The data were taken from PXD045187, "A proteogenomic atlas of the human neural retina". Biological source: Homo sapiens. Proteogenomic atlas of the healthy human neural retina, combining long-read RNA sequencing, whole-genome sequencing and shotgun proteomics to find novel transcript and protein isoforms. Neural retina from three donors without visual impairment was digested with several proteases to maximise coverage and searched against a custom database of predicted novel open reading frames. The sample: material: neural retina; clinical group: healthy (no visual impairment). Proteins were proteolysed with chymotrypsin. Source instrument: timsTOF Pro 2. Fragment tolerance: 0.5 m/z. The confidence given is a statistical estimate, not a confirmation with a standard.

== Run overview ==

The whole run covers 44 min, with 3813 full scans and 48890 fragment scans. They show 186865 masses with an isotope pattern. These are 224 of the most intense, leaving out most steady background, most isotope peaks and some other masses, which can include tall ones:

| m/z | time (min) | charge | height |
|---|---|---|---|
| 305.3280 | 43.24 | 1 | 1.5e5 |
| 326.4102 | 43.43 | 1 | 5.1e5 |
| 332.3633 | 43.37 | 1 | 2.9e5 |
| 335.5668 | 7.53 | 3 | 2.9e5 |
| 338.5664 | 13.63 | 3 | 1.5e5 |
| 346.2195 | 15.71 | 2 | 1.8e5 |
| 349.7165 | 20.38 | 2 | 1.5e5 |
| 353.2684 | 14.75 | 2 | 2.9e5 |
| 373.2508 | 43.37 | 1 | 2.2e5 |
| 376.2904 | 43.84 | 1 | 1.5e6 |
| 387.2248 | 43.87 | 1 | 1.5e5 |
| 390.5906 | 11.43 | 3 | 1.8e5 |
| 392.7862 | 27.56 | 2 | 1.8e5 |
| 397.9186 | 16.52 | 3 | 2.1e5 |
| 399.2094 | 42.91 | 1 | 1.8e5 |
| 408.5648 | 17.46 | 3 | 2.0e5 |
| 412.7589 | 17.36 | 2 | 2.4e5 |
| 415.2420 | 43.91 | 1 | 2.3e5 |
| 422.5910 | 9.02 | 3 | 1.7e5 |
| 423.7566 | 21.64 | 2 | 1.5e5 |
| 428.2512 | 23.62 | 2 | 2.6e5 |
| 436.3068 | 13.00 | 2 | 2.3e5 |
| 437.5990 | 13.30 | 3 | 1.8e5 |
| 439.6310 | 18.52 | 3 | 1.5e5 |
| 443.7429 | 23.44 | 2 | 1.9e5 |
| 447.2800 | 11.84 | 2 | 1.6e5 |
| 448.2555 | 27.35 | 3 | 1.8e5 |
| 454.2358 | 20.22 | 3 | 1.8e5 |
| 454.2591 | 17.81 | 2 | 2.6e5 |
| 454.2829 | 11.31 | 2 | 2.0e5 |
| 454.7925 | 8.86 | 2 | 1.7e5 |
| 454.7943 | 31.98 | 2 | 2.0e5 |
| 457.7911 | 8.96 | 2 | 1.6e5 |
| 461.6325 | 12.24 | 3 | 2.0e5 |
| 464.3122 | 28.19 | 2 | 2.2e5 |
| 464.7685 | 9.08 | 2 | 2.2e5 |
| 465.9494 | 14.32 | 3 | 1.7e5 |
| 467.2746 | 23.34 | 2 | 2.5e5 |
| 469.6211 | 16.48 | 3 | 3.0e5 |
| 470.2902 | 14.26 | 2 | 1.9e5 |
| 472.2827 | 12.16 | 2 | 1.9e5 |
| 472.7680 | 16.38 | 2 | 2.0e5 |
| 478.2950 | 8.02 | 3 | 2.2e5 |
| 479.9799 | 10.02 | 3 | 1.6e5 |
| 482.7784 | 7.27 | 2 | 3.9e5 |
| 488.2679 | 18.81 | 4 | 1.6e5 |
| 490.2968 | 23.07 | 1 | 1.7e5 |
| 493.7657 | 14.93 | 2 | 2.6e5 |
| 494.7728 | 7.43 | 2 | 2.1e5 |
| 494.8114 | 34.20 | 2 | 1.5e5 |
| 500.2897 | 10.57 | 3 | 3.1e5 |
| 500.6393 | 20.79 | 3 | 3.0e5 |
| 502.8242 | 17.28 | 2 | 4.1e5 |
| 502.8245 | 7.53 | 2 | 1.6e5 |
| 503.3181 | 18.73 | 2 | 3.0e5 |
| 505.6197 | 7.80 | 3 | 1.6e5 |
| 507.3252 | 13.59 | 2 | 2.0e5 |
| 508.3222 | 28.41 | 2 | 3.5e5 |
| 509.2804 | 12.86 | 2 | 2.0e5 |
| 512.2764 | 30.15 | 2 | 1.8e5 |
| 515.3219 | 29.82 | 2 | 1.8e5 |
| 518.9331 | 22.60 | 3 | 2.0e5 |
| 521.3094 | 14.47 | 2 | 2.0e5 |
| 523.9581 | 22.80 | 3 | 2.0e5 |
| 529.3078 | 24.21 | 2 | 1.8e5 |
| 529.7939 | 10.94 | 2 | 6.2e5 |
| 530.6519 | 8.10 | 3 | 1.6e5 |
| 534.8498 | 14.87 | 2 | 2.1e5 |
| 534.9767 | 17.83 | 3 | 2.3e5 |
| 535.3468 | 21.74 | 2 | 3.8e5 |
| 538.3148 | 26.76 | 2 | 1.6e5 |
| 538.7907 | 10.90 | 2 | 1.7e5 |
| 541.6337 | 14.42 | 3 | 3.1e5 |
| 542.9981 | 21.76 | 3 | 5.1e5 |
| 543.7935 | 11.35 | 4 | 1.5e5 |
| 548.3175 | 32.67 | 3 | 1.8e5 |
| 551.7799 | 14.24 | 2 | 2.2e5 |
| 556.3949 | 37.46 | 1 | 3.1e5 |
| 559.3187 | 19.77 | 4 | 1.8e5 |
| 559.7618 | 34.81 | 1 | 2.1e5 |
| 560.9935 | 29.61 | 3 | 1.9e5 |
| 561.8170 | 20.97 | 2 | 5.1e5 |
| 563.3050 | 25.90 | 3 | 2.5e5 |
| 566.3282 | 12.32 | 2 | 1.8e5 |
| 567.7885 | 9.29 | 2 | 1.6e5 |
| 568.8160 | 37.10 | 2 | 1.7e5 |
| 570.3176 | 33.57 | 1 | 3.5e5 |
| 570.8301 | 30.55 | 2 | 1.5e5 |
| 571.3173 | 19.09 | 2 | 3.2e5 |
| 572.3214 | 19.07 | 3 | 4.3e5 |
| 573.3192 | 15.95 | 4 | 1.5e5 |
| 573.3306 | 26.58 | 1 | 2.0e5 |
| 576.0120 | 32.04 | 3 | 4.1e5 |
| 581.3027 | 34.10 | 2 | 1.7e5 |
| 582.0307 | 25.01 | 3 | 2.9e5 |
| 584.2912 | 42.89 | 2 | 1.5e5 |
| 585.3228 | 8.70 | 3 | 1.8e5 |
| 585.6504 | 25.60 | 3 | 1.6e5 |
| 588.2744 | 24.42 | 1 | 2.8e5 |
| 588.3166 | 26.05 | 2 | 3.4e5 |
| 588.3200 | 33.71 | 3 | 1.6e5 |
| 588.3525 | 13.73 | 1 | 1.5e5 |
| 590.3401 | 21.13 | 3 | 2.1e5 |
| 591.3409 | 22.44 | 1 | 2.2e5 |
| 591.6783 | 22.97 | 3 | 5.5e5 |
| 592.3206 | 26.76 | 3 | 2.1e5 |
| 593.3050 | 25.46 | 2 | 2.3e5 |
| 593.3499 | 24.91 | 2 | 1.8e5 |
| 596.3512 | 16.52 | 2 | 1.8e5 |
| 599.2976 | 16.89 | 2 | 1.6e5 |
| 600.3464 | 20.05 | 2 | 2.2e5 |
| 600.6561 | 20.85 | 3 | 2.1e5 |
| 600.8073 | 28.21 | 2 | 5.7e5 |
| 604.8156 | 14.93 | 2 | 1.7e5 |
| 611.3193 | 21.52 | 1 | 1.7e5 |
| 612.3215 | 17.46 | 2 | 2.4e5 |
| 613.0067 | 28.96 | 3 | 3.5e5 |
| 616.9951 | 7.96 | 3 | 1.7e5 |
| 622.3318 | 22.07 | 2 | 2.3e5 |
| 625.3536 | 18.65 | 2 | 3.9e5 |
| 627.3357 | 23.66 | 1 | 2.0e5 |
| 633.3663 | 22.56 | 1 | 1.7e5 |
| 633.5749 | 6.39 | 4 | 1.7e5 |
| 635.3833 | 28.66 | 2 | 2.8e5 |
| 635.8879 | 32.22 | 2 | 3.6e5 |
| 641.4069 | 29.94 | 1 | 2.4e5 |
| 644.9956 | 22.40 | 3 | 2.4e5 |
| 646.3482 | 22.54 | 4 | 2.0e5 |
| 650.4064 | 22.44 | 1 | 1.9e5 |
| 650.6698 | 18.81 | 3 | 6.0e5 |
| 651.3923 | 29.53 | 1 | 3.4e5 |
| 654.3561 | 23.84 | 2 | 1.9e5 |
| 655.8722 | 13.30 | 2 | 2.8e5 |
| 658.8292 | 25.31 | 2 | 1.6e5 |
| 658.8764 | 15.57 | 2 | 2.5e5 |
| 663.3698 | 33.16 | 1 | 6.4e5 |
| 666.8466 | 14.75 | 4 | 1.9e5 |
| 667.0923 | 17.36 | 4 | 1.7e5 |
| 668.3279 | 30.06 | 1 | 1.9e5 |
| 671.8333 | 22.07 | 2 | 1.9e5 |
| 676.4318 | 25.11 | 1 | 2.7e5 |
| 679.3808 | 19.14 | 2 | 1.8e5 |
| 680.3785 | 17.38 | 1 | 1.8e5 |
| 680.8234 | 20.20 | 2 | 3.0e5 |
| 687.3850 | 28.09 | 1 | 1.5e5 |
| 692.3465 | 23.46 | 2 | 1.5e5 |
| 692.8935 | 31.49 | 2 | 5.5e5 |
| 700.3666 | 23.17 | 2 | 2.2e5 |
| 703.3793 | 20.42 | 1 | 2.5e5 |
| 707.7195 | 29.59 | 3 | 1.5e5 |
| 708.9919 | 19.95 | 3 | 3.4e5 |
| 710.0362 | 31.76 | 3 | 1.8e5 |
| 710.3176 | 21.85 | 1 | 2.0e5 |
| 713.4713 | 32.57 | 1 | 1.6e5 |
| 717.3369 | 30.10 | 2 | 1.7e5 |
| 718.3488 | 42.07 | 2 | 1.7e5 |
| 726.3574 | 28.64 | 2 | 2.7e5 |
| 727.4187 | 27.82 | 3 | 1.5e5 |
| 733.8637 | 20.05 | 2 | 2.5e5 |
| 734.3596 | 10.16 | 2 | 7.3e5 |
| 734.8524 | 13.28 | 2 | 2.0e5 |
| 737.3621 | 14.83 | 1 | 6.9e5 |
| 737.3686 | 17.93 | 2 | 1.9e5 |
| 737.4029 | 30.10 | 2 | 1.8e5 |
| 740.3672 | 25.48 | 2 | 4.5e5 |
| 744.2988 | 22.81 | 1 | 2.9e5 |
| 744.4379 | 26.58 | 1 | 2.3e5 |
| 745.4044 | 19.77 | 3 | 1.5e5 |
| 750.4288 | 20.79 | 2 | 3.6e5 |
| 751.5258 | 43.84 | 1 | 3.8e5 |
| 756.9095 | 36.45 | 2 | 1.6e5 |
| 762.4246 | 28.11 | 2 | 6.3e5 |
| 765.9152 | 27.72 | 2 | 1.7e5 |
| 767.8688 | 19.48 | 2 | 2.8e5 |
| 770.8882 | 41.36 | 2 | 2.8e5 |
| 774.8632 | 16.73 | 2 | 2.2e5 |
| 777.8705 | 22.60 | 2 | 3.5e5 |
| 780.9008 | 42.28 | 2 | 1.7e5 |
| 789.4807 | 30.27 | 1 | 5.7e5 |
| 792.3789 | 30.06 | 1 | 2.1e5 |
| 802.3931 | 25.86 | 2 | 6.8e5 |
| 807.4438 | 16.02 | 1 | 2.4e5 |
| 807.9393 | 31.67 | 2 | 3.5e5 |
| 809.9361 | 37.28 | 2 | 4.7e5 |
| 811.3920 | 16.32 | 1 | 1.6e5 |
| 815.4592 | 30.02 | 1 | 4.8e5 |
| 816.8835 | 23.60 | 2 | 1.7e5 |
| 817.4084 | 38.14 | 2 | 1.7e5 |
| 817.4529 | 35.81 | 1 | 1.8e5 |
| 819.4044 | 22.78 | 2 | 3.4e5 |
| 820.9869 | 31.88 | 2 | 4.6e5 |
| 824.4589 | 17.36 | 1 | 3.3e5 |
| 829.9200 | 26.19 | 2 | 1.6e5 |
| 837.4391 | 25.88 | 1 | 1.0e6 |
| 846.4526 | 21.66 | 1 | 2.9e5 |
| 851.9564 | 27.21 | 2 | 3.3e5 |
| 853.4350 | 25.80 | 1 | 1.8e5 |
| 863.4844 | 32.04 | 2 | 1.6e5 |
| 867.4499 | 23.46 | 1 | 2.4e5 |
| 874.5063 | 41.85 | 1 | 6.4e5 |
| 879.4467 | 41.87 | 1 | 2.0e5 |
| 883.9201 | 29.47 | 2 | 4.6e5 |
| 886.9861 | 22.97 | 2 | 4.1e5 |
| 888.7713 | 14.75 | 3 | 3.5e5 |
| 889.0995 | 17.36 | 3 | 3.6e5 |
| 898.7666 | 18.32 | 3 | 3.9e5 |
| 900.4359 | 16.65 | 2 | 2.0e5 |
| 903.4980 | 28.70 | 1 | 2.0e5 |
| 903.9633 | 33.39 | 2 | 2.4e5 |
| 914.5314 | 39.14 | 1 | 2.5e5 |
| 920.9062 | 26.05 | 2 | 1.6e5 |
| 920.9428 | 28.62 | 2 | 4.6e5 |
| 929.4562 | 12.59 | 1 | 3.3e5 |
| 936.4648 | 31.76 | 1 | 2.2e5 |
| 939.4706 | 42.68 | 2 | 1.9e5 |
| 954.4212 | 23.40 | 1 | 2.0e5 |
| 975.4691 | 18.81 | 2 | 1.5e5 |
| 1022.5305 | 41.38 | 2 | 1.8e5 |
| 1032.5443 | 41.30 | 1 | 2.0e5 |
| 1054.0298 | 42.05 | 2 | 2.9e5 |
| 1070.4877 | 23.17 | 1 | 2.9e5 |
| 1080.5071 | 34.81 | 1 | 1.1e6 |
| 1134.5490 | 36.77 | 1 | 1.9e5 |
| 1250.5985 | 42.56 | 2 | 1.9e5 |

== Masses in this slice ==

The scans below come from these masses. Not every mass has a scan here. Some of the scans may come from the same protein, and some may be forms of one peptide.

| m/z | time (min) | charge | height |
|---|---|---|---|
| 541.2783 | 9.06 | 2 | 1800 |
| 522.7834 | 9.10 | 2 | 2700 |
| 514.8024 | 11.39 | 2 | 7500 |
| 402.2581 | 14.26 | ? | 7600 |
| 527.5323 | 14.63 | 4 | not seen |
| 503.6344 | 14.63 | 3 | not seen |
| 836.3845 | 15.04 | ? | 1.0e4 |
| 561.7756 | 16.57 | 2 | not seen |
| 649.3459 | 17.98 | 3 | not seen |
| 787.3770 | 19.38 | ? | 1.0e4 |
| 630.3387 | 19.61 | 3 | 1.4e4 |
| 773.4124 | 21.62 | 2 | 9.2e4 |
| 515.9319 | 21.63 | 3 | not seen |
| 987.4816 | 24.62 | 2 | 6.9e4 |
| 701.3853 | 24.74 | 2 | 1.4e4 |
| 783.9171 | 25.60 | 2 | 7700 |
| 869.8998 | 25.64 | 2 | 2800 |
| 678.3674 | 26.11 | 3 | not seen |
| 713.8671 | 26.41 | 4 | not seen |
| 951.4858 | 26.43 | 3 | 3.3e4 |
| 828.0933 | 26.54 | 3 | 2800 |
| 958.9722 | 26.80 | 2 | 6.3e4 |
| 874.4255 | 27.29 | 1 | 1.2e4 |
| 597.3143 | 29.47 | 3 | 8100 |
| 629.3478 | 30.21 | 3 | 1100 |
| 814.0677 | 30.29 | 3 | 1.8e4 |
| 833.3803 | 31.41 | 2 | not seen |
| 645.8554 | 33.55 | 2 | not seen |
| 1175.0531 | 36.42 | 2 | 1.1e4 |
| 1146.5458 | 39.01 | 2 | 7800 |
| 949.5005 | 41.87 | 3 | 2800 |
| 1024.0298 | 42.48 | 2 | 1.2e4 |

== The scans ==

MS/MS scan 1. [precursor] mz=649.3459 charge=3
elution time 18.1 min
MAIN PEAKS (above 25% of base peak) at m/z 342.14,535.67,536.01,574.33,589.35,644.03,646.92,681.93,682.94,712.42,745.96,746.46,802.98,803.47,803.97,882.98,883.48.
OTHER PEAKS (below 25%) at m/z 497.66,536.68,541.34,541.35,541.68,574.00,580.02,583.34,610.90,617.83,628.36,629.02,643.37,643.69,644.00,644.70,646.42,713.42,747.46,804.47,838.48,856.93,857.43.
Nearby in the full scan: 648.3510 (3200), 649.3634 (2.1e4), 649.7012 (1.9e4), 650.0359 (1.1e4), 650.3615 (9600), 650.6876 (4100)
Candidate: ARQKLDPKIAVAAQNC[Carbamidomethyl]Y
Probability correct: 90%
Ions assigned: 802.98 -> b15²⁺ | 745.96 -> b14²⁺ | 681.93 -> b13²⁺ | 712.42 -> b6 | 535.67 -> b15³⁺ | 342.14 -> y2 | 589.35 -> b16³⁺ | 882.98 -> b16²⁺ | 610.90 -> b11²⁺ | 646.42 -> b12²⁺ | 713.42 -> b6 13C | 643.37 -> p-H2O³⁺ | 617.83 -> y11²⁺

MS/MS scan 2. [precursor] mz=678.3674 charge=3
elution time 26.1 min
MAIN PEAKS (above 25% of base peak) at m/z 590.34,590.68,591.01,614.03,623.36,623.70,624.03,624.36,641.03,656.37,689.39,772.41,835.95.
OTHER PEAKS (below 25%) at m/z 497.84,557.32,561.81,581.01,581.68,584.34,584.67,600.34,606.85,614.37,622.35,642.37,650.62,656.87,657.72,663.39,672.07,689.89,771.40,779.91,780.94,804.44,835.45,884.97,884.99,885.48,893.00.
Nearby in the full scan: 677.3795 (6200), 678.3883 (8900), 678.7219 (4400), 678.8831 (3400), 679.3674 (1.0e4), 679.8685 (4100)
Candidate: IGEKLDEREAGITEKVVF
Probability correct: 75%
Ions assigned: 623.36 -> b17³⁺ | 656.37 -> b6 or b12²⁺ | 689.39 -> y12²⁺ | 835.45 -> y7 or b15²⁺ | 884.97 -> b16²⁺ | 771.40 -> b14²⁺

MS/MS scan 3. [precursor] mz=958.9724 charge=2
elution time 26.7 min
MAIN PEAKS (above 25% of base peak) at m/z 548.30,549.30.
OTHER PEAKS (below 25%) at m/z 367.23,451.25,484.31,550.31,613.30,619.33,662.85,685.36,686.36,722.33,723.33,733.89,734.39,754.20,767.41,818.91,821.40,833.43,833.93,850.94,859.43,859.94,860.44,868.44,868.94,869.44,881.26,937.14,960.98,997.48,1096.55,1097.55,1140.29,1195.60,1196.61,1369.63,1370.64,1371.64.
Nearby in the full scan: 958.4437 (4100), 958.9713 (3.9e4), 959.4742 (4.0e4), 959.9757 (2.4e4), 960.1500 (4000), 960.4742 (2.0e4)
Candidate: NAAKVPADTEVVCAPPTAY
Probability correct: 99%
Ions assigned: 548.30 -> y5 | 549.30 -> y5 13C | 619.33 -> y6 | 484.31 -> b5 | 1369.63 -> b14 | 1370.64 -> b14 13C | 722.33 -> y7 | 868.44 -> b9 | 1096.55 -> b11 | 1195.60 -> b12 | 821.40 -> y8 | 1097.55 -> b11 13C | 723.33 -> y7 13C | 451.25 -> y4 | 733.89 -> b15²⁺ | 685.36 -> b14²⁺ | 367.23 -> b4-H2O | 997.48 -> b10 | 767.41 -> b8 | 1196.61 -> b12 13C

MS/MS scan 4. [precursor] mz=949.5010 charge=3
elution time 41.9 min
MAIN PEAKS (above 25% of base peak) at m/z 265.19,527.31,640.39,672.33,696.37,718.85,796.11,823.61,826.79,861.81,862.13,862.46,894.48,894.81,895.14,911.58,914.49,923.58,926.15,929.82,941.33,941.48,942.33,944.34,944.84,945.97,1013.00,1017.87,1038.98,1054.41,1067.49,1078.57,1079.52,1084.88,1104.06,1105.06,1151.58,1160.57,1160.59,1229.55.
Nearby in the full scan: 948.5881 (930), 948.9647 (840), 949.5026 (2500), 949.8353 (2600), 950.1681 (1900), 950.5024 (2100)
Candidate: AEGLGVIACIGEKLDEREAGITEKVVF
Probability correct: 60%
Ions assigned: 527.31 -> b6 | 894.81 -> b26³⁺ | 942.33 -> b18²⁺ | 1160.59 -> y21²⁺ | 926.15 -> y26³⁺ | 640.39 -> b7 | 1104.06 -> y20²⁺ | 861.81 -> b25³⁺ | 1054.41 -> b21-H2O²⁺ or b21-NH3²⁺ | 265.19 -> y2

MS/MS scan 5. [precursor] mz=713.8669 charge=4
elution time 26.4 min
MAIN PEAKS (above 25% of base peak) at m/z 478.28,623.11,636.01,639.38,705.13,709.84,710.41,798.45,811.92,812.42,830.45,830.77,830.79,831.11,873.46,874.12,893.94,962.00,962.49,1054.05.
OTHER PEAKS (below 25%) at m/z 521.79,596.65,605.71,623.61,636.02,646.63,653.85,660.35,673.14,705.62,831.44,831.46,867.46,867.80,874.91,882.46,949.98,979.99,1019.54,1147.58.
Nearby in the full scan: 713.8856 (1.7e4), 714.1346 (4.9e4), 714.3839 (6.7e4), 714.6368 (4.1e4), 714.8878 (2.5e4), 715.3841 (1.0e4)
Candidate: AYEPVWAIGTGKTATPQQAQEVHEKL
Probability correct: 90%
Ions assigned: 830.79 -> y23³⁺ | 962.00 -> y18²⁺ | 623.11 -> y17³⁺ | 798.45 -> y22³⁺ | 1054.05 -> y20²⁺ | 882.46 -> y7 | 653.85 -> y11²⁺ | 1147.58 -> y21²⁺

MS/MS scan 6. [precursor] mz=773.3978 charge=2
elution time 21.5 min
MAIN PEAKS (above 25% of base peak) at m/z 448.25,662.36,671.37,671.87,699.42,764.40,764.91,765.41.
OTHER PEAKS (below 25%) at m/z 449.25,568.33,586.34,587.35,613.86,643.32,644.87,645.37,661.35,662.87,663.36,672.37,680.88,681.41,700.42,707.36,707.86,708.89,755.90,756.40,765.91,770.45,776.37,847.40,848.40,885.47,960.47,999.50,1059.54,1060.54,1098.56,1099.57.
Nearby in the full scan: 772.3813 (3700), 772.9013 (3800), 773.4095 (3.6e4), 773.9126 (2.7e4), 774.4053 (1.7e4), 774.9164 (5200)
Candidate: EQTKVIADNVKDW
Probability correct: 99%
Ions assigned: 764.40 -> p-H2O²⁺ | 671.37 -> b12²⁺ or a6 | 448.25 -> y3 | 699.42 -> b6 | 847.40 -> y7 | 586.34 -> b5 | 960.47 -> y8 | 1098.56 -> b10 | 776.37 -> y6 | 661.35 -> y5 | 681.41 -> b6-H2O | 568.33 -> b5-H2O | 848.40 -> y7 13C | 1099.57 -> b10 13C | 885.47 -> b8 | 700.42 -> b6 13C | 449.25 -> y3 13C | 770.45 -> b7 | 1059.54 -> y9 | 613.86 -> b11²⁺ | 999.50 -> b9 | 643.32 -> y5-H2O | 644.87 -> y11²⁺

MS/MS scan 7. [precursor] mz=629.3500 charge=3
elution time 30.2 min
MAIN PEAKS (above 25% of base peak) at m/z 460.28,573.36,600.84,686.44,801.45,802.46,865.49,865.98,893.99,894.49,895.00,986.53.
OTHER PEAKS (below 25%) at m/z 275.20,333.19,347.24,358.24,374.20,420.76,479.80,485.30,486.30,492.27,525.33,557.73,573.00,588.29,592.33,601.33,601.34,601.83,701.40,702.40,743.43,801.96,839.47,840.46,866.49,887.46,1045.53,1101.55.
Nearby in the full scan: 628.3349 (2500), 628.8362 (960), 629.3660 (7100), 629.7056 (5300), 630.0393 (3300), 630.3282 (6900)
Candidate: VGGASLKPEFVDIINAKQ
Probability correct: 99%
Ions assigned: 894.49 -> y17²⁺ | 573.36 -> y5 | 801.45 -> y7 | 600.84 -> b12²⁺ | 986.53 -> b10 | 686.44 -> y6 | 865.49 -> y16²⁺ | 460.28 -> y4 | 839.47 -> b9 | 485.30 -> b6 | 701.40 -> y12²⁺ | 840.46 -> b9 13C | 275.20 -> y2

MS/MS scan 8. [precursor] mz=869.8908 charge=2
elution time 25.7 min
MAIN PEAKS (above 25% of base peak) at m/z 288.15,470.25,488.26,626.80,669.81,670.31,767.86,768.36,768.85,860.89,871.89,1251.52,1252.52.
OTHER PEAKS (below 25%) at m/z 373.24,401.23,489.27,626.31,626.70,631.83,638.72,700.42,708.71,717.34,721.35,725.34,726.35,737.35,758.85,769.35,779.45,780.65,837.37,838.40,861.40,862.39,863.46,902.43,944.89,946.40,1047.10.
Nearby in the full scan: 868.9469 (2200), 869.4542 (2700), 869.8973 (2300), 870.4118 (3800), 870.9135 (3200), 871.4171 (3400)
Candidate: TGEISPGM[Oxidation]IKDC[Carbamidomethyl]GATW
Probability correct: 90%
Ions assigned: 488.26 -> b5 | 1251.52 -> y11 | 767.86 -> b15²⁺ | 860.89 -> p-H2O²⁺ | 288.15 -> b3 | 1252.52 -> y11 13C | 470.25 -> b5-H2O | 669.81 -> y12²⁺ | 489.27 -> b5 13C | 902.43 -> b9 | 837.37 -> y7 | 373.24 -> a4 | 626.31 -> y11²⁺ | 717.34 -> b14²⁺ or y13-H2O²⁺ | 726.35 -> y13²⁺ | 401.23 -> b4

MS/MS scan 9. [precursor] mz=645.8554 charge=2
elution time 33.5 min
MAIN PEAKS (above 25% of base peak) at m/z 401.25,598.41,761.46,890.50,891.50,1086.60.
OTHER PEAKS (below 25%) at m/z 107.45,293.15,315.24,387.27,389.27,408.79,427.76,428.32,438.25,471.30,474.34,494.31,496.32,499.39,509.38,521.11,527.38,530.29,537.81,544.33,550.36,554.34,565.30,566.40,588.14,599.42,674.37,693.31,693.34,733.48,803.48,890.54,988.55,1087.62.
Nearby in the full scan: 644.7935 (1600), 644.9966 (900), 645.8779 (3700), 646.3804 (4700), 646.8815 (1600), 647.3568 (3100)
Candidate: SKVVLAYEPVW
Probability correct: 99%
Ions assigned: 890.50 -> b8 | 1086.60 -> b10 | 401.25 -> y3 | 598.41 -> b6 | 761.46 -> b7 | 1087.62 -> b10 13C | 527.38 -> b5 | 530.29 -> y4 | 315.24 -> b3 | 693.34 -> y5 | 494.31 -> b9²⁺ | 733.48 -> a7 | 499.39 -> a5 | 599.42 -> b6 13C | 509.38 -> b5-H2O

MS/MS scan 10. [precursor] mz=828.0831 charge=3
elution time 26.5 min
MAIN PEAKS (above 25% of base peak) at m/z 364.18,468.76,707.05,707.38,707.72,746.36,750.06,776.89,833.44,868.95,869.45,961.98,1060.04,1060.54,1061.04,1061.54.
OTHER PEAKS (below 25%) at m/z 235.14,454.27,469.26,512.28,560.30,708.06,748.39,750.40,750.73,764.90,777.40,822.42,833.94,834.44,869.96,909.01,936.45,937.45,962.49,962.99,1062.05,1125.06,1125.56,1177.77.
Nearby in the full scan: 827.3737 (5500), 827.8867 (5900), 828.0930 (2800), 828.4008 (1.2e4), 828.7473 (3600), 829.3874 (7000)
Against scan 5, this peptide measures about 370.21 Da lighter. Moved by the same mass, divided by the ion's charge: that scan's y7 to 512.28 (y4 here), y11²⁺ to 468.76 (y8²⁺ here), y18²⁺ to 776.89 (y15²⁺ here), y20²⁺ to 868.95 (y17²⁺ here), y21²⁺ to 961.98 (y18²⁺ here).
Candidate: AYEPVWAIGTGKTATPQQAQEVH
Probability correct: 90%
Ions assigned: 1060.54 -> y20²⁺ | 707.38 -> y20³⁺ | 364.18 -> b3 | 961.98 -> y18²⁺ | 468.76 -> y8²⁺ | 868.95 -> y17²⁺ | 833.44 -> y16²⁺ | 746.36 -> b6 | 776.89 -> y15²⁺ | 936.45 -> y8 | 750.40 -> y21³⁺ | 560.30 -> b5 | 937.45 -> y8 13C | 1125.06 -> y21²⁺ | 764.90 -> b15-H2O²⁺ | 748.39 -> y14²⁺ | 512.28 -> y4 | 235.14 -> b2

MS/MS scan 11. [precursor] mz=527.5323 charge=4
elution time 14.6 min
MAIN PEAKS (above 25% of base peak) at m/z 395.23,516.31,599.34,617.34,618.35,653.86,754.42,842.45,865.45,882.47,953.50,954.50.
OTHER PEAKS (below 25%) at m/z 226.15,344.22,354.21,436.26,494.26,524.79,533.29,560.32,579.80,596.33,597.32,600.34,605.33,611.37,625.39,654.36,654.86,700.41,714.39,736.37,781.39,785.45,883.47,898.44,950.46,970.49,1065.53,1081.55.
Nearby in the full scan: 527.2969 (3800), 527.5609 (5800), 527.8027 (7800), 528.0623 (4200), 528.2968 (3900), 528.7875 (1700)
Candidate: AIGTGKTATPQQAQEVHEKL
Probability correct: 90%
Ions assigned: 754.42 -> y6 | 953.50 -> y8 | 882.47 -> y7 | 865.45 -> y7-NH3 | 653.86 -> y11²⁺ | 625.39 -> y5 | 1081.55 -> y9 | 611.37 -> b7-H2O | 700.41 -> b8 | 883.47 -> y7 13C | 605.33 -> y10²⁺ | 436.26 -> y11³⁺ | 736.37 -> y6-H2O | 898.44 -> b10 | 596.33 -> y10-H2O²⁺ | 781.39 -> y14-H2O²⁺

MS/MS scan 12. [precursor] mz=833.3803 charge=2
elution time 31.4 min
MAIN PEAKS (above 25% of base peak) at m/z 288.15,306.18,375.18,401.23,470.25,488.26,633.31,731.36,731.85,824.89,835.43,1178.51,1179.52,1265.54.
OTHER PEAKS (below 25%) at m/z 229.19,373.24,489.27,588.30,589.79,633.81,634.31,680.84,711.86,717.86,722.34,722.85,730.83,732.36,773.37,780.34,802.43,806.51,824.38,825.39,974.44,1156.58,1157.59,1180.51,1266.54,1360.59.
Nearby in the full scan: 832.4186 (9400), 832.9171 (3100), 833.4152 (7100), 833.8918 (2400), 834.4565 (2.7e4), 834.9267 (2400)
Compared with scan 8, the neutral mass is about 73.02 Da lighter. Shared peaks include that scan's b3, b4 and b5. Shifted by that mass, divided by the ion's charge: that scan's b15²⁺ to 731.36, y11 to 1178.51, y11²⁺ to 589.79, y12²⁺ to 633.31.
Candidate: TGEISPGMIKDCGATW
Probability correct: 90%
Ions assigned: 488.26 -> b5 | 1178.51 -> y11 | 1179.52 -> y11 13C | 288.15 -> b3 | 401.23 -> b4 | 306.18 -> y2 | 1265.54 -> y12 | 731.36 -> b15²⁺ | 633.31 -> y12²⁺ | 470.25 -> b5-H2O | 780.34 -> y7 | 589.79 -> y11²⁺ | 1266.54 -> y12 13C | 773.37 -> b8 | 373.24 -> a4 | 489.27 -> b5 13C | 1360.59 -> b14 | 824.38 -> p-H2O²⁺ | 680.84 -> b14²⁺ or y13-H2O²⁺

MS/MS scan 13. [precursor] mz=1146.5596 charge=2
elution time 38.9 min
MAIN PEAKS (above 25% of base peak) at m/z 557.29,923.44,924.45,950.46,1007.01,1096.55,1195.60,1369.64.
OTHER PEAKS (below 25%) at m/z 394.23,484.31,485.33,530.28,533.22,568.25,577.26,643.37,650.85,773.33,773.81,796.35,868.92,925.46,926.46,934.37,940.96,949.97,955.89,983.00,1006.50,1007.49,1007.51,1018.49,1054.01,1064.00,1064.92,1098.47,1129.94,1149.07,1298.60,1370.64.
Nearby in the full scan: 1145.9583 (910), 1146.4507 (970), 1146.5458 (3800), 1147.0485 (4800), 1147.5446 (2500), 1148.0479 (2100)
Relative to scan 3, the neutral mass is about 375.17 Da heavier. Recurring here: that scan's b5, b11, b12 and b14. Moved by the same mass: scan 3's y5 to 923.44 (y8 here).
Candidate: NAAKVPADTEVVCAPPTAYIDF
Probability correct: 99%
Ions assigned: 923.44 -> y8 | 924.45 -> y8 13C | 1195.60 -> b12 | 1369.64 -> b14 | 1096.55 -> b11 | 557.29 -> y4 | 1064.00 -> b21²⁺ | 949.97 -> b19²⁺ | 1370.64 -> b14 13C | 1006.50 -> b20²⁺ | 484.31 -> b5 | 1298.60 -> b13 | 1018.49 -> y19²⁺ | 1054.01 -> y20²⁺ | 394.23 -> y3

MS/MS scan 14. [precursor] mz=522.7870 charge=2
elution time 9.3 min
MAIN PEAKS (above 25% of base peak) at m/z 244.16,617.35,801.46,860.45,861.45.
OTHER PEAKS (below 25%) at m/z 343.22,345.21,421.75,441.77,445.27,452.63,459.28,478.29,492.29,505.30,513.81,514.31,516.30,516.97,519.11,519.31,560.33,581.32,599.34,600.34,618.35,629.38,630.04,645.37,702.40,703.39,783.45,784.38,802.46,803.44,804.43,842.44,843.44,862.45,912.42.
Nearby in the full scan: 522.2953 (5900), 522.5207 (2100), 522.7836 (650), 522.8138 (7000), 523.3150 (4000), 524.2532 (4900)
Candidate: AIGTGKTATPQ
Probability correct: 99%
Ions assigned: 860.45 -> y9 | 801.46 -> b9 | 244.16 -> y2 | 861.45 -> y9 13C | 842.44 -> y9-H2O | 783.45 -> b9-H2O | 803.44 -> y8 | 802.46 -> b9 13C | 702.40 -> y7 | 421.75 -> y9-H2O²⁺ | 645.37 -> y6 | 804.43 -> y8 13C | 513.81 -> p-H2O²⁺ | 345.21 -> y3 | 703.39 -> y7 13C | 478.29 -> y10-H2O²⁺ | 343.22 -> b4 | 629.38 -> b7

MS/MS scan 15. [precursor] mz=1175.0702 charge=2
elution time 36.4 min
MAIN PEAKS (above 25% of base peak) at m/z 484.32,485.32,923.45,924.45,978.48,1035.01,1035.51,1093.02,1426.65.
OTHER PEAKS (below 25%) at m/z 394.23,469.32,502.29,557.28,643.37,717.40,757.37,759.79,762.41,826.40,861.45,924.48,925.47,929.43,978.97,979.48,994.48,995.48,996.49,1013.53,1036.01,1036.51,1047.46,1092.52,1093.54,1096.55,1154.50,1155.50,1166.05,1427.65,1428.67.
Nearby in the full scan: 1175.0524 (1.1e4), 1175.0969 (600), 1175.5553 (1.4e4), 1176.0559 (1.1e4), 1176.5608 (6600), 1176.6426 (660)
Compared with scan 13, the neutral mass is about 57.02 Da heavier. Recurring here: that scan's b5, b11, y3, y4 and y8. Shifted by that mass, divided by the ion's charge: scan 13's b14 to 1426.65, b19²⁺ to 978.48, b20²⁺ to 1035.01.
Candidate: NAAKVPADTEVVC[Carbamidomethyl]APPTAYIDF
Probability correct: 99%
Ions assigned: 923.45 -> y8 | 484.32 -> b5 | 978.48 -> b19²⁺ | 1035.01 -> b20²⁺ | 1093.02 -> b21²⁺ | 1426.65 -> b14 | 994.48 -> y9 | 826.40 -> y7 | 1427.65 -> b14 13C | 557.28 -> y4 | 995.48 -> y9 13C | 1166.05 -> p-H2O²⁺ | 1154.50 -> y10 | 762.41 -> b15²⁺ | 1096.55 -> b11 | 394.23 -> y3 | 861.45 -> b17²⁺

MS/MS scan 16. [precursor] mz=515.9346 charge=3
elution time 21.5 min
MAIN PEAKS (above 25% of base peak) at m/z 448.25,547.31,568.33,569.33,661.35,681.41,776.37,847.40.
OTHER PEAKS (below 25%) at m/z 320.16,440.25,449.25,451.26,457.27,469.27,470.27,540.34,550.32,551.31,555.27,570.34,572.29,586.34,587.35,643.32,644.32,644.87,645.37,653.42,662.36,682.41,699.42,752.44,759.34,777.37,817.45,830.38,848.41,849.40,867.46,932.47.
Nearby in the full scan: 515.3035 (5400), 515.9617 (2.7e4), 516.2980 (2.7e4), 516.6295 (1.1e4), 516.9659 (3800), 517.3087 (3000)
The same neutral mass as scan 6, at another charge and at about the same time. The peaks in common include that scan's b5, b6, y3, y5, y6, y7 and y11²⁺.
Candidate: EQTKVIADNVKDW
Probability correct: 99%
Ions assigned: 568.33 -> b5-H2O | 776.37 -> y6 | 847.40 -> y7 | 448.25 -> y3 | 569.33 -> b5-H2O 13C | 681.41 -> b6-H2O | 661.35 -> y5 | 547.31 -> y4 | 586.34 -> b5 | 848.41 -> y7 13C | 777.37 -> y6 13C | 469.27 -> b4-H2O | 644.87 -> y11²⁺ | 830.38 -> y7-NH3 | 643.32 -> y5-H2O | 449.25 -> y3 13C | 759.34 -> y6-NH3 | 320.16 -> y2 | 752.44 -> b7-H2O | 587.35 -> b5 13C | 867.46 -> b8-H2O | 699.42 -> b6

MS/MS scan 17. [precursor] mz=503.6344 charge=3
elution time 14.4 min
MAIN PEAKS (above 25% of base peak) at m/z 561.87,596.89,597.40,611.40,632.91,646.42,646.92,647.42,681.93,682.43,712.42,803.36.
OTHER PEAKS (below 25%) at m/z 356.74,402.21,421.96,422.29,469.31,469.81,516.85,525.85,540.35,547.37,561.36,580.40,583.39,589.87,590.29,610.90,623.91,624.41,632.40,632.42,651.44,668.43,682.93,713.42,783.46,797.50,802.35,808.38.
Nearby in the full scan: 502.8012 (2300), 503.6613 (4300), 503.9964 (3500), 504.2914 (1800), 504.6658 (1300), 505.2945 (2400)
Against scan 1, the neutral mass is about 437.13 Da lighter. Recurring here: scan 1's b6, b11²⁺, b12²⁺ and b13²⁺.
Candidate: ARQKLDPKIAVAAQ
Probability correct: 99%
Ions assigned: 712.42 -> b6 | 646.42 -> b12²⁺ | 681.93 -> b13²⁺ | 597.40 -> b5 | 713.42 -> b6 13C | 610.90 -> b11²⁺ | 561.36 -> b10²⁺ | 580.40 -> b5-NH3 | 469.31 -> b8²⁺ | 525.85 -> b9²⁺ | 356.74 -> b6²⁺ | 797.50 -> y8

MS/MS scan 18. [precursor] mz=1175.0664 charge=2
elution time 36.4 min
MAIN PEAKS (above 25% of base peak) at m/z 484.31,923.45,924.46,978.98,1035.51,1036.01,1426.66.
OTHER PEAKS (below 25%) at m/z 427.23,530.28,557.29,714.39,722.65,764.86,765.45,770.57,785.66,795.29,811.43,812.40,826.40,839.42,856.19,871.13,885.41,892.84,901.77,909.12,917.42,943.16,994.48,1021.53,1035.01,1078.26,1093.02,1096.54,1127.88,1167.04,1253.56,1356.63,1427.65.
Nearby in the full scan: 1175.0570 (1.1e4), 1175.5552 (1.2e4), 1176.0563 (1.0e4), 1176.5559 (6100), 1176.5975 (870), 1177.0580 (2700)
Same precursor as scan 15 and at about the same time. Shared peaks include scan 15's b5, b11, b14, b19²⁺, y4, y7, y8 and y9.
Candidate: NAAKVPADTEVVC[Carbamidomethyl]APPTAYIDF
Probability correct: 90%
Ions assigned: 923.45 -> y8 | 1035.51 -> b20²⁺ | 978.98 -> b19²⁺ | 924.46 -> y8 13C | 1426.66 -> b14 | 484.31 -> b5 | 557.29 -> y4 | 1096.54 -> b11 | 1253.56 -> y11 | 994.48 -> y9 | 826.40 -> y7 | 1427.65 -> b14 13C

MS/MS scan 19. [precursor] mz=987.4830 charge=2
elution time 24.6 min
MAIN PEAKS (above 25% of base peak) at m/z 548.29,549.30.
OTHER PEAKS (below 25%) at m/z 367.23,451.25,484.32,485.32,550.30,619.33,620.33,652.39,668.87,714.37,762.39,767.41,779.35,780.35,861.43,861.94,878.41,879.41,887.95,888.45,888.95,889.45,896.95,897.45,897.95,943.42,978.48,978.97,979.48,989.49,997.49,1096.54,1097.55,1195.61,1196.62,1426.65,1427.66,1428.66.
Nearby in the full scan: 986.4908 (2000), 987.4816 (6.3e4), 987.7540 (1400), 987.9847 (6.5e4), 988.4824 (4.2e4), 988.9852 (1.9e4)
Compared with scan 3, this peptide measures about 57.02 Da heavier. The peaks in common include scan 3's b5, b8, b10, b11, b12, y4, y5 and y6. Moved by the same mass: scan 3's b14 to 1426.65, y7 to 779.35, y8 to 878.41.
Candidate: NAAKVPADTEVVC[Carbamidomethyl]APPTAY
Probability correct: 99%
Ions assigned: 548.29 -> y5 | 549.30 -> y5 13C | 484.32 -> b5 | 619.33 -> y6 | 779.35 -> y7 | 1426.65 -> b14 | 896.95 -> b18²⁺ | 1427.66 -> b14 13C | 780.35 -> y7 13C | 1195.61 -> b12 | 878.41 -> y8 | 485.32 -> b5 13C | 620.33 -> y6 13C | 978.48 -> p-H2O²⁺ | 1096.54 -> b11 | 367.23 -> b4-H2O | 1097.55 -> b11 13C | 451.25 -> y4 | 767.41 -> b8 | 1196.62 -> b12 13C | 997.49 -> b10 | 652.39 -> b7

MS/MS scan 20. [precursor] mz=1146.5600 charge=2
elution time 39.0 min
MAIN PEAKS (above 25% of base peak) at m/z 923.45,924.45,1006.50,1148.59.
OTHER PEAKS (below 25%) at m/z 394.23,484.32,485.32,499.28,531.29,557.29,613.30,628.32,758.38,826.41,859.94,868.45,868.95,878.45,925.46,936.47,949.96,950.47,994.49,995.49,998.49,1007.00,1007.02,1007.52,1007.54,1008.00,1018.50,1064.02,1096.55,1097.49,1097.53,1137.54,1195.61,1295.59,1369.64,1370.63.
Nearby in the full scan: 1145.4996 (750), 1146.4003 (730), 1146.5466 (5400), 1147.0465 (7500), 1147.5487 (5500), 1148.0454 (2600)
The same precursor as scan 13 and at about the same time. Shared peaks include that scan's b14, b19²⁺, b20²⁺, b21²⁺, y3, y4, y8 and y19²⁺.
Candidate: NAAKVPADTEVVCAPPTAYIDF
Probability correct: 99%
Ions assigned: 923.45 -> y8 | 924.45 -> y8 13C | 1006.50 -> b20²⁺ | 1369.64 -> b14 | 484.32 -> b5 | 949.96 -> b19²⁺ | 1195.61 -> b12 | 868.45 -> b9 | 994.49 -> y9 | 394.23 -> y3 | 557.29 -> y4 | 1096.55 -> b11 | 1097.49 -> y10 | 995.49 -> y9 13C | 1018.50 -> y19²⁺ | 1137.54 -> p-H2O²⁺ | 1370.63 -> b14 13C | 826.41 -> y7 | 1295.59 -> y12 | 1064.02 -> b21²⁺ | 628.32 -> y5

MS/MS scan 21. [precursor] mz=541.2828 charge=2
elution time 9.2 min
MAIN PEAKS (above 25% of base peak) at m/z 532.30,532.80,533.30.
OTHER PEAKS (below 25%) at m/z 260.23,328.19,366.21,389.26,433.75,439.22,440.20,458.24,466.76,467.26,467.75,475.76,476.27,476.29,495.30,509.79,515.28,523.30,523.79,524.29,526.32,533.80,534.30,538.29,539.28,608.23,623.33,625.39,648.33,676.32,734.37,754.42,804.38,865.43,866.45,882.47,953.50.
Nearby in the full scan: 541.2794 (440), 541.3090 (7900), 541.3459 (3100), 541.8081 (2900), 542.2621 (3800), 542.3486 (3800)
Against scan 11, this peptide measures about 1025.55 Da lighter. Recurring here: scan 11's y5, y6, y7 and y8.
Candidate: QAQEVHEKL
Probability correct: 99%
Ions assigned: 532.30 -> p-H2O²⁺ | 882.47 -> y7 | 754.42 -> y6 | 625.39 -> y5 | 526.32 -> y4 | 440.20 -> b4-NH3 | 676.32 -> b6-NH3 | 389.26 -> y3 | 953.50 -> y8 | 439.22 -> b4-H2O | 865.43 -> y7-NH3 | 260.23 -> y2 | 538.29 -> b5-H2O | 475.76 -> b8²⁺ | 328.19 -> b3 | 804.38 -> b7-H2O

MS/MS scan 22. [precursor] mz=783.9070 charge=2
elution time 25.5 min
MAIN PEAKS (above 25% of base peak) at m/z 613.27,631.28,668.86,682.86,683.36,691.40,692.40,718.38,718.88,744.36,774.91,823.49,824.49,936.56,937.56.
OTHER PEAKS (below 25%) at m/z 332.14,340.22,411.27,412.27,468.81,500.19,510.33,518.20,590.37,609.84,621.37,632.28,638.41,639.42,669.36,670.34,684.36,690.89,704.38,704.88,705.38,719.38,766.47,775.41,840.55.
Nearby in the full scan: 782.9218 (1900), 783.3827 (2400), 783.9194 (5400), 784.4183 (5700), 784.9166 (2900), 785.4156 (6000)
Candidate: GESDELIGQKVAHAL
Probability correct: 98%
Ions assigned: 823.49 -> y8 | 631.28 -> b6 | 718.38 -> b14²⁺ | 682.86 -> b13²⁺ | 936.56 -> y9 | 613.27 -> b6-H2O | 937.56 -> y9 13C | 774.91 -> p-H2O²⁺ | 744.36 -> b7 | 411.27 -> y4 | 690.89 -> y13²⁺ | 632.28 -> b6 13C | 638.41 -> y6 | 510.33 -> y5 | 468.81 -> y9²⁺ | 518.20 -> b5 | 621.37 -> y6-NH3 | 766.47 -> y7 | 500.19 -> b5-H2O | 340.22 -> y3

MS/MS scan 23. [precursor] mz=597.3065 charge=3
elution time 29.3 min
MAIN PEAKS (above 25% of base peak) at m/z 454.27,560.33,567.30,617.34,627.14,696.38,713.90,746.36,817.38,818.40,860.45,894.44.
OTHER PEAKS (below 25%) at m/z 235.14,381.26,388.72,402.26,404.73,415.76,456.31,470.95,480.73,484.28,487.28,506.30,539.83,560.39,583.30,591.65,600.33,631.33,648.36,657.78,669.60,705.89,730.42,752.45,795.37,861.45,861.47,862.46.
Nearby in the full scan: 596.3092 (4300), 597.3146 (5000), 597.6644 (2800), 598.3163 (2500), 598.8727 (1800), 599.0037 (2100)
Compared with scan 10, the neutral mass is about 692.33 Da lighter. Recurring here: scan 10's b2, b5 and b6. Moved by the same mass, divided by the ion's charge: scan 10's y14²⁺ to 402.26 (y8²⁺ here), y16²⁺ to 487.28 (y10²⁺ here), y20²⁺ to 713.90 (y14²⁺ here).
Candidate: AYEPVWAIGTGKTATPQ
Probability correct: 99%
Ions assigned: 860.45 -> y9 | 746.36 -> b6 | 817.38 -> b7 | 713.90 -> y14²⁺ | 560.33 -> b5 | 861.45 -> y9 13C | 235.14 -> b2 | 487.28 -> y10²⁺ | 402.26 -> y8²⁺ | 591.65 -> p-H2O³⁺

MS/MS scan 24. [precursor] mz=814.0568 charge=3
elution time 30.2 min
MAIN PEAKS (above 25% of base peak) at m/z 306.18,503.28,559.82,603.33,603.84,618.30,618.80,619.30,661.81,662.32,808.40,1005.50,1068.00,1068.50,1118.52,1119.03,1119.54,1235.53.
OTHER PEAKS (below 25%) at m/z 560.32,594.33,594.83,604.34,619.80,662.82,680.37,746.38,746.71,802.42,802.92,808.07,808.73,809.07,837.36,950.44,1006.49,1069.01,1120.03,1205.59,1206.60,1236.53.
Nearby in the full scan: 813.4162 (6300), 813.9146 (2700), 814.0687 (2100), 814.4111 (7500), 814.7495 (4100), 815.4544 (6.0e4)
Candidate: KVTNGAFTGEISPGMIKDC[Carbamidomethyl]GATW
Probability correct: 90%
Ions assigned: 618.30 -> y11²⁺ | 603.33 -> b12²⁺ | 1119.03 -> b22²⁺ | 1005.50 -> b10 | 661.81 -> y12²⁺ | 559.82 -> b11²⁺ | 1235.53 -> y11 | 306.18 -> y2 | 1068.50 -> b21²⁺ | 808.40 -> p-H2O³⁺ | 503.28 -> b10²⁺ | 837.36 -> y7 | 1236.53 -> y11 13C | 1205.59 -> b12 | 1006.49 -> b10 13C | 802.42 -> b16²⁺ or b8-NH3 | 680.37 -> b14²⁺ | 1206.60 -> b12 13C | 594.33 -> y5 | 950.44 -> y8

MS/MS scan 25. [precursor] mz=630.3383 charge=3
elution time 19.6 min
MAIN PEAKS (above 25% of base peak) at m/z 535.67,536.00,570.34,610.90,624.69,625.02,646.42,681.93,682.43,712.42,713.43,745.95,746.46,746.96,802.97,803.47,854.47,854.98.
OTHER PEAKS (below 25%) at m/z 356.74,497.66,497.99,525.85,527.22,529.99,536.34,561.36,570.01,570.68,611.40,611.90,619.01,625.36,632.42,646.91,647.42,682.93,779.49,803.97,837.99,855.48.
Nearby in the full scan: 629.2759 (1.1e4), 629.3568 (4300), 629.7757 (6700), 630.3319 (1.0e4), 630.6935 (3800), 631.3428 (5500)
Relative to scan 1, this peptide measures about 57.02 Da lighter. Shared peaks include scan 1's b6, b11²⁺, b12²⁺, b13²⁺, b14²⁺, b15²⁺ and b15³⁺. Moved by the same mass, divided by the ion's charge: scan 1's b16²⁺ to 854.47, b16³⁺ to 570.34.
Candidate: ARQKLDPKIAVAAQNCY
Probability correct: 99%
Ions assigned: 712.42 -> b6 | 745.95 -> b14²⁺ | 536.00 -> b15³⁺ | 681.93 -> b13²⁺ | 624.69 -> p-H2O³⁺ | 570.34 -> b16³⁺ | 854.47 -> b16²⁺ | 646.42 -> b12²⁺ | 802.97 -> b15²⁺ | 610.90 -> b11²⁺ | 713.43 -> b6 13C | 525.85 -> b9²⁺ | 561.36 -> b10²⁺ | 356.74 -> b6²⁺ | 527.22 -> y4

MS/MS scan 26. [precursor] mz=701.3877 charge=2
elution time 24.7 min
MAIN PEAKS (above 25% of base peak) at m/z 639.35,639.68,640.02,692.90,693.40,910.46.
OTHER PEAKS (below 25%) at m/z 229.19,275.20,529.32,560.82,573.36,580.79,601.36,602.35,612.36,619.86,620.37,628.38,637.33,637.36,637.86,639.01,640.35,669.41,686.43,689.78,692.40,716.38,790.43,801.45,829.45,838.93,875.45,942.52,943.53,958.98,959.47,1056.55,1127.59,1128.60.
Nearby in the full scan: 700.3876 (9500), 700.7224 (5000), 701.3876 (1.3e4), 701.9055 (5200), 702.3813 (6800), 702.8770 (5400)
Against scan 7, the neutral mass is about 484.27 Da lighter. Recurring here: scan 7's y2, y5, y6 and y7.
Candidate: KPEFVDIINAKQ
Probability correct: 99%
Ions assigned: 942.52 -> b8 | 692.40 -> p-H2O²⁺ | 1056.55 -> b9 | 1127.59 -> b10 | 829.45 -> b7 | 686.43 -> y6 | 801.45 -> y7 | 573.36 -> y5 | 637.36 -> y11²⁺ | 601.36 -> b5 | 275.20 -> y2 | 943.53 -> b8 13C | 1128.60 -> b10 13C | 716.38 -> b6 | 669.41 -> y6-NH3

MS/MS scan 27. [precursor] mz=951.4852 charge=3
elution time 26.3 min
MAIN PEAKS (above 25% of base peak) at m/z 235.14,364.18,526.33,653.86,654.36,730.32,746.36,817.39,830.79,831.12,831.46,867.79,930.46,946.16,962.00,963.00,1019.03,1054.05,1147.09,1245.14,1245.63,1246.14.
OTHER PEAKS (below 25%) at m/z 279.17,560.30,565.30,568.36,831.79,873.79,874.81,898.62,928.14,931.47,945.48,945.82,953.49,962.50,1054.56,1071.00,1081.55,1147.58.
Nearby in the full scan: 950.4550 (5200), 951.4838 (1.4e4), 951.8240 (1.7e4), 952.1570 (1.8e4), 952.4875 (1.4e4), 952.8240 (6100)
Same neutral mass as scan 5, in a different charge state and at about the same time. Recurring here: scan 5's y11²⁺, y18²⁺, y20²⁺, y21²⁺ and y23³⁺.
Candidate: AYEPVWAIGTGKTATPQQAQEVHEKL
Probability correct: 90%
Ions assigned: 830.79 -> y23³⁺ | 1245.14 -> y23²⁺ | 653.86 -> y11²⁺ | 962.00 -> y18²⁺ | 930.46 -> b8 | 817.39 -> b7 | 1019.03 -> y19²⁺ | 526.33 -> y4 | 364.18 -> b3 | 1147.09 -> y21²⁺ | 746.36 -> b6 | 1054.05 -> y20²⁺ | 235.14 -> b2 | 945.82 -> p-H2O³⁺ | 931.47 -> b8 13C | 560.30 -> b5 | 953.49 -> y8 | 1081.55 -> y9 | 928.14 -> y25³⁺

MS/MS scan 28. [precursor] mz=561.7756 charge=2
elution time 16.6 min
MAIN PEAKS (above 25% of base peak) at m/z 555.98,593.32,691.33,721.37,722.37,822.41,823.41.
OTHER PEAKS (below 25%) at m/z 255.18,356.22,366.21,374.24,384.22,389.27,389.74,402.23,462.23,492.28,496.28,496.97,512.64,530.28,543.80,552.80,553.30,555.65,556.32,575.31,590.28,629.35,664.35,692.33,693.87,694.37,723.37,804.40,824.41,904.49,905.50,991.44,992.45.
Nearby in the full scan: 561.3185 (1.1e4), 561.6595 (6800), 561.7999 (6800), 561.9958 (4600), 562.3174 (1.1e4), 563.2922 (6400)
Candidate: GGSVTGATCKEL
Probability correct: 99%
Ions assigned: 822.41 -> y8 | 721.37 -> y7 | 823.41 -> y8 13C | 722.37 -> y7 13C | 593.32 -> y5 | 552.80 -> p-H2O²⁺ | 664.35 -> y6 | 402.23 -> b5 | 389.27 -> y3 | 384.22 -> b5-H2O | 804.40 -> y8-H2O | 492.28 -> y4 | 991.44 -> b11 | 904.49 -> y9-NH3 | 374.24 -> a5 | 575.31 -> y5-H2O | 530.28 -> b7 | 992.45 -> b11 13C

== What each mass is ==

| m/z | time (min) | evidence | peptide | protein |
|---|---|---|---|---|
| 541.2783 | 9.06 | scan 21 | QAQEVHEKL | TPI1 |
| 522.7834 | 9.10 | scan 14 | AIGTGKTATPQ | TPI1 |
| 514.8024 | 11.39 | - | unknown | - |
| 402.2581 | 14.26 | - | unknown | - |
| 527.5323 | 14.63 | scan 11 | AIGTGKTATPQQAQEVHEKL | TPI1 |
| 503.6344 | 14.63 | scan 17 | ARQKLDPKIAVAAQ | TPI1 |
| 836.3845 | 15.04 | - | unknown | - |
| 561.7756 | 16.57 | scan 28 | GGSVTGATCKEL | TPI1 |
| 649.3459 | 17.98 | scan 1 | ARQKLDPKIAVAAQNC[Carbamidomethyl]Y | TPI1 |
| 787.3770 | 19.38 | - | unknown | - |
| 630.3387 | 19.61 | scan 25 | ARQKLDPKIAVAAQNCY | TPI1 |
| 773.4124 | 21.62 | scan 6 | EQTKVIADNVKDW | TPI1 |
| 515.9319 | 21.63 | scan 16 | EQTKVIADNVKDW | TPI1 |
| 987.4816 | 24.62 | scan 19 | NAAKVPADTEVVC[Carbamidomethyl]APPTAY | TPI1 |
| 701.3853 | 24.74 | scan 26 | KPEFVDIINAKQ | TPI1 |
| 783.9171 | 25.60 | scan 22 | GESDELIGQKVAHAL | TPI1 |
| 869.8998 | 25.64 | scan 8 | TGEISPGM[Oxidation]IKDC[Carbamidomethyl]GATW | TPI1 |
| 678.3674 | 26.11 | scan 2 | IGEKLDEREAGITEKVVF (uncertain) | TPI1, if the peptide is right |
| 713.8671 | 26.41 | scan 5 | AYEPVWAIGTGKTATPQQAQEVHEKL | TPI1 |
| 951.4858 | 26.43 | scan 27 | AYEPVWAIGTGKTATPQQAQEVHEKL | TPI1 |
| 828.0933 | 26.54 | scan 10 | AYEPVWAIGTGKTATPQQAQEVH | TPI1 |
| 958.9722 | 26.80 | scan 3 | NAAKVPADTEVVCAPPTAY | TPI1 |
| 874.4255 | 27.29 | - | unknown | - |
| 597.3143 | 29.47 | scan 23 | AYEPVWAIGTGKTATPQ | TPI1 |
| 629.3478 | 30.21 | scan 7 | VGGASLKPEFVDIINAKQ | TPI1 |
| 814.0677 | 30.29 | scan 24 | KVTNGAFTGEISPGMIKDC[Carbamidomethyl]GATW | TPI1 |
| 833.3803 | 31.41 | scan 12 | TGEISPGMIKDCGATW | TPI1 |
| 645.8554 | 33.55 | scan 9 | SKVVLAYEPVW | TPI1 |
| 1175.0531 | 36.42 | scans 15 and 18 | NAAKVPADTEVVC[Carbamidomethyl]APPTAYIDF | TPI1 |
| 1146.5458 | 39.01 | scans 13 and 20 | NAAKVPADTEVVCAPPTAYIDF | TPI1 |
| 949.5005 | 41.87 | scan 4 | AEGLGVIACIGEKLDEREAGITEKVVF (uncertain) | TPI1, if the peptide is right |
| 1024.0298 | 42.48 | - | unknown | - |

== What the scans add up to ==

- Scans 1, 3, 5, 6, 7, 8, 9, 10, 11, 12, 13, 14, 15, 16, 17, 18, 19, 20, 21, 22, 23, 24, 25, 26, 27 and 28: 18 peptides of Triosephosphate isomerase (TPI1, P60174). These scans cover residues 30-91, 104-118, 146-189, 210-221 and 232-249 of its 249 residues. Scans 2 and 4 may belong here too.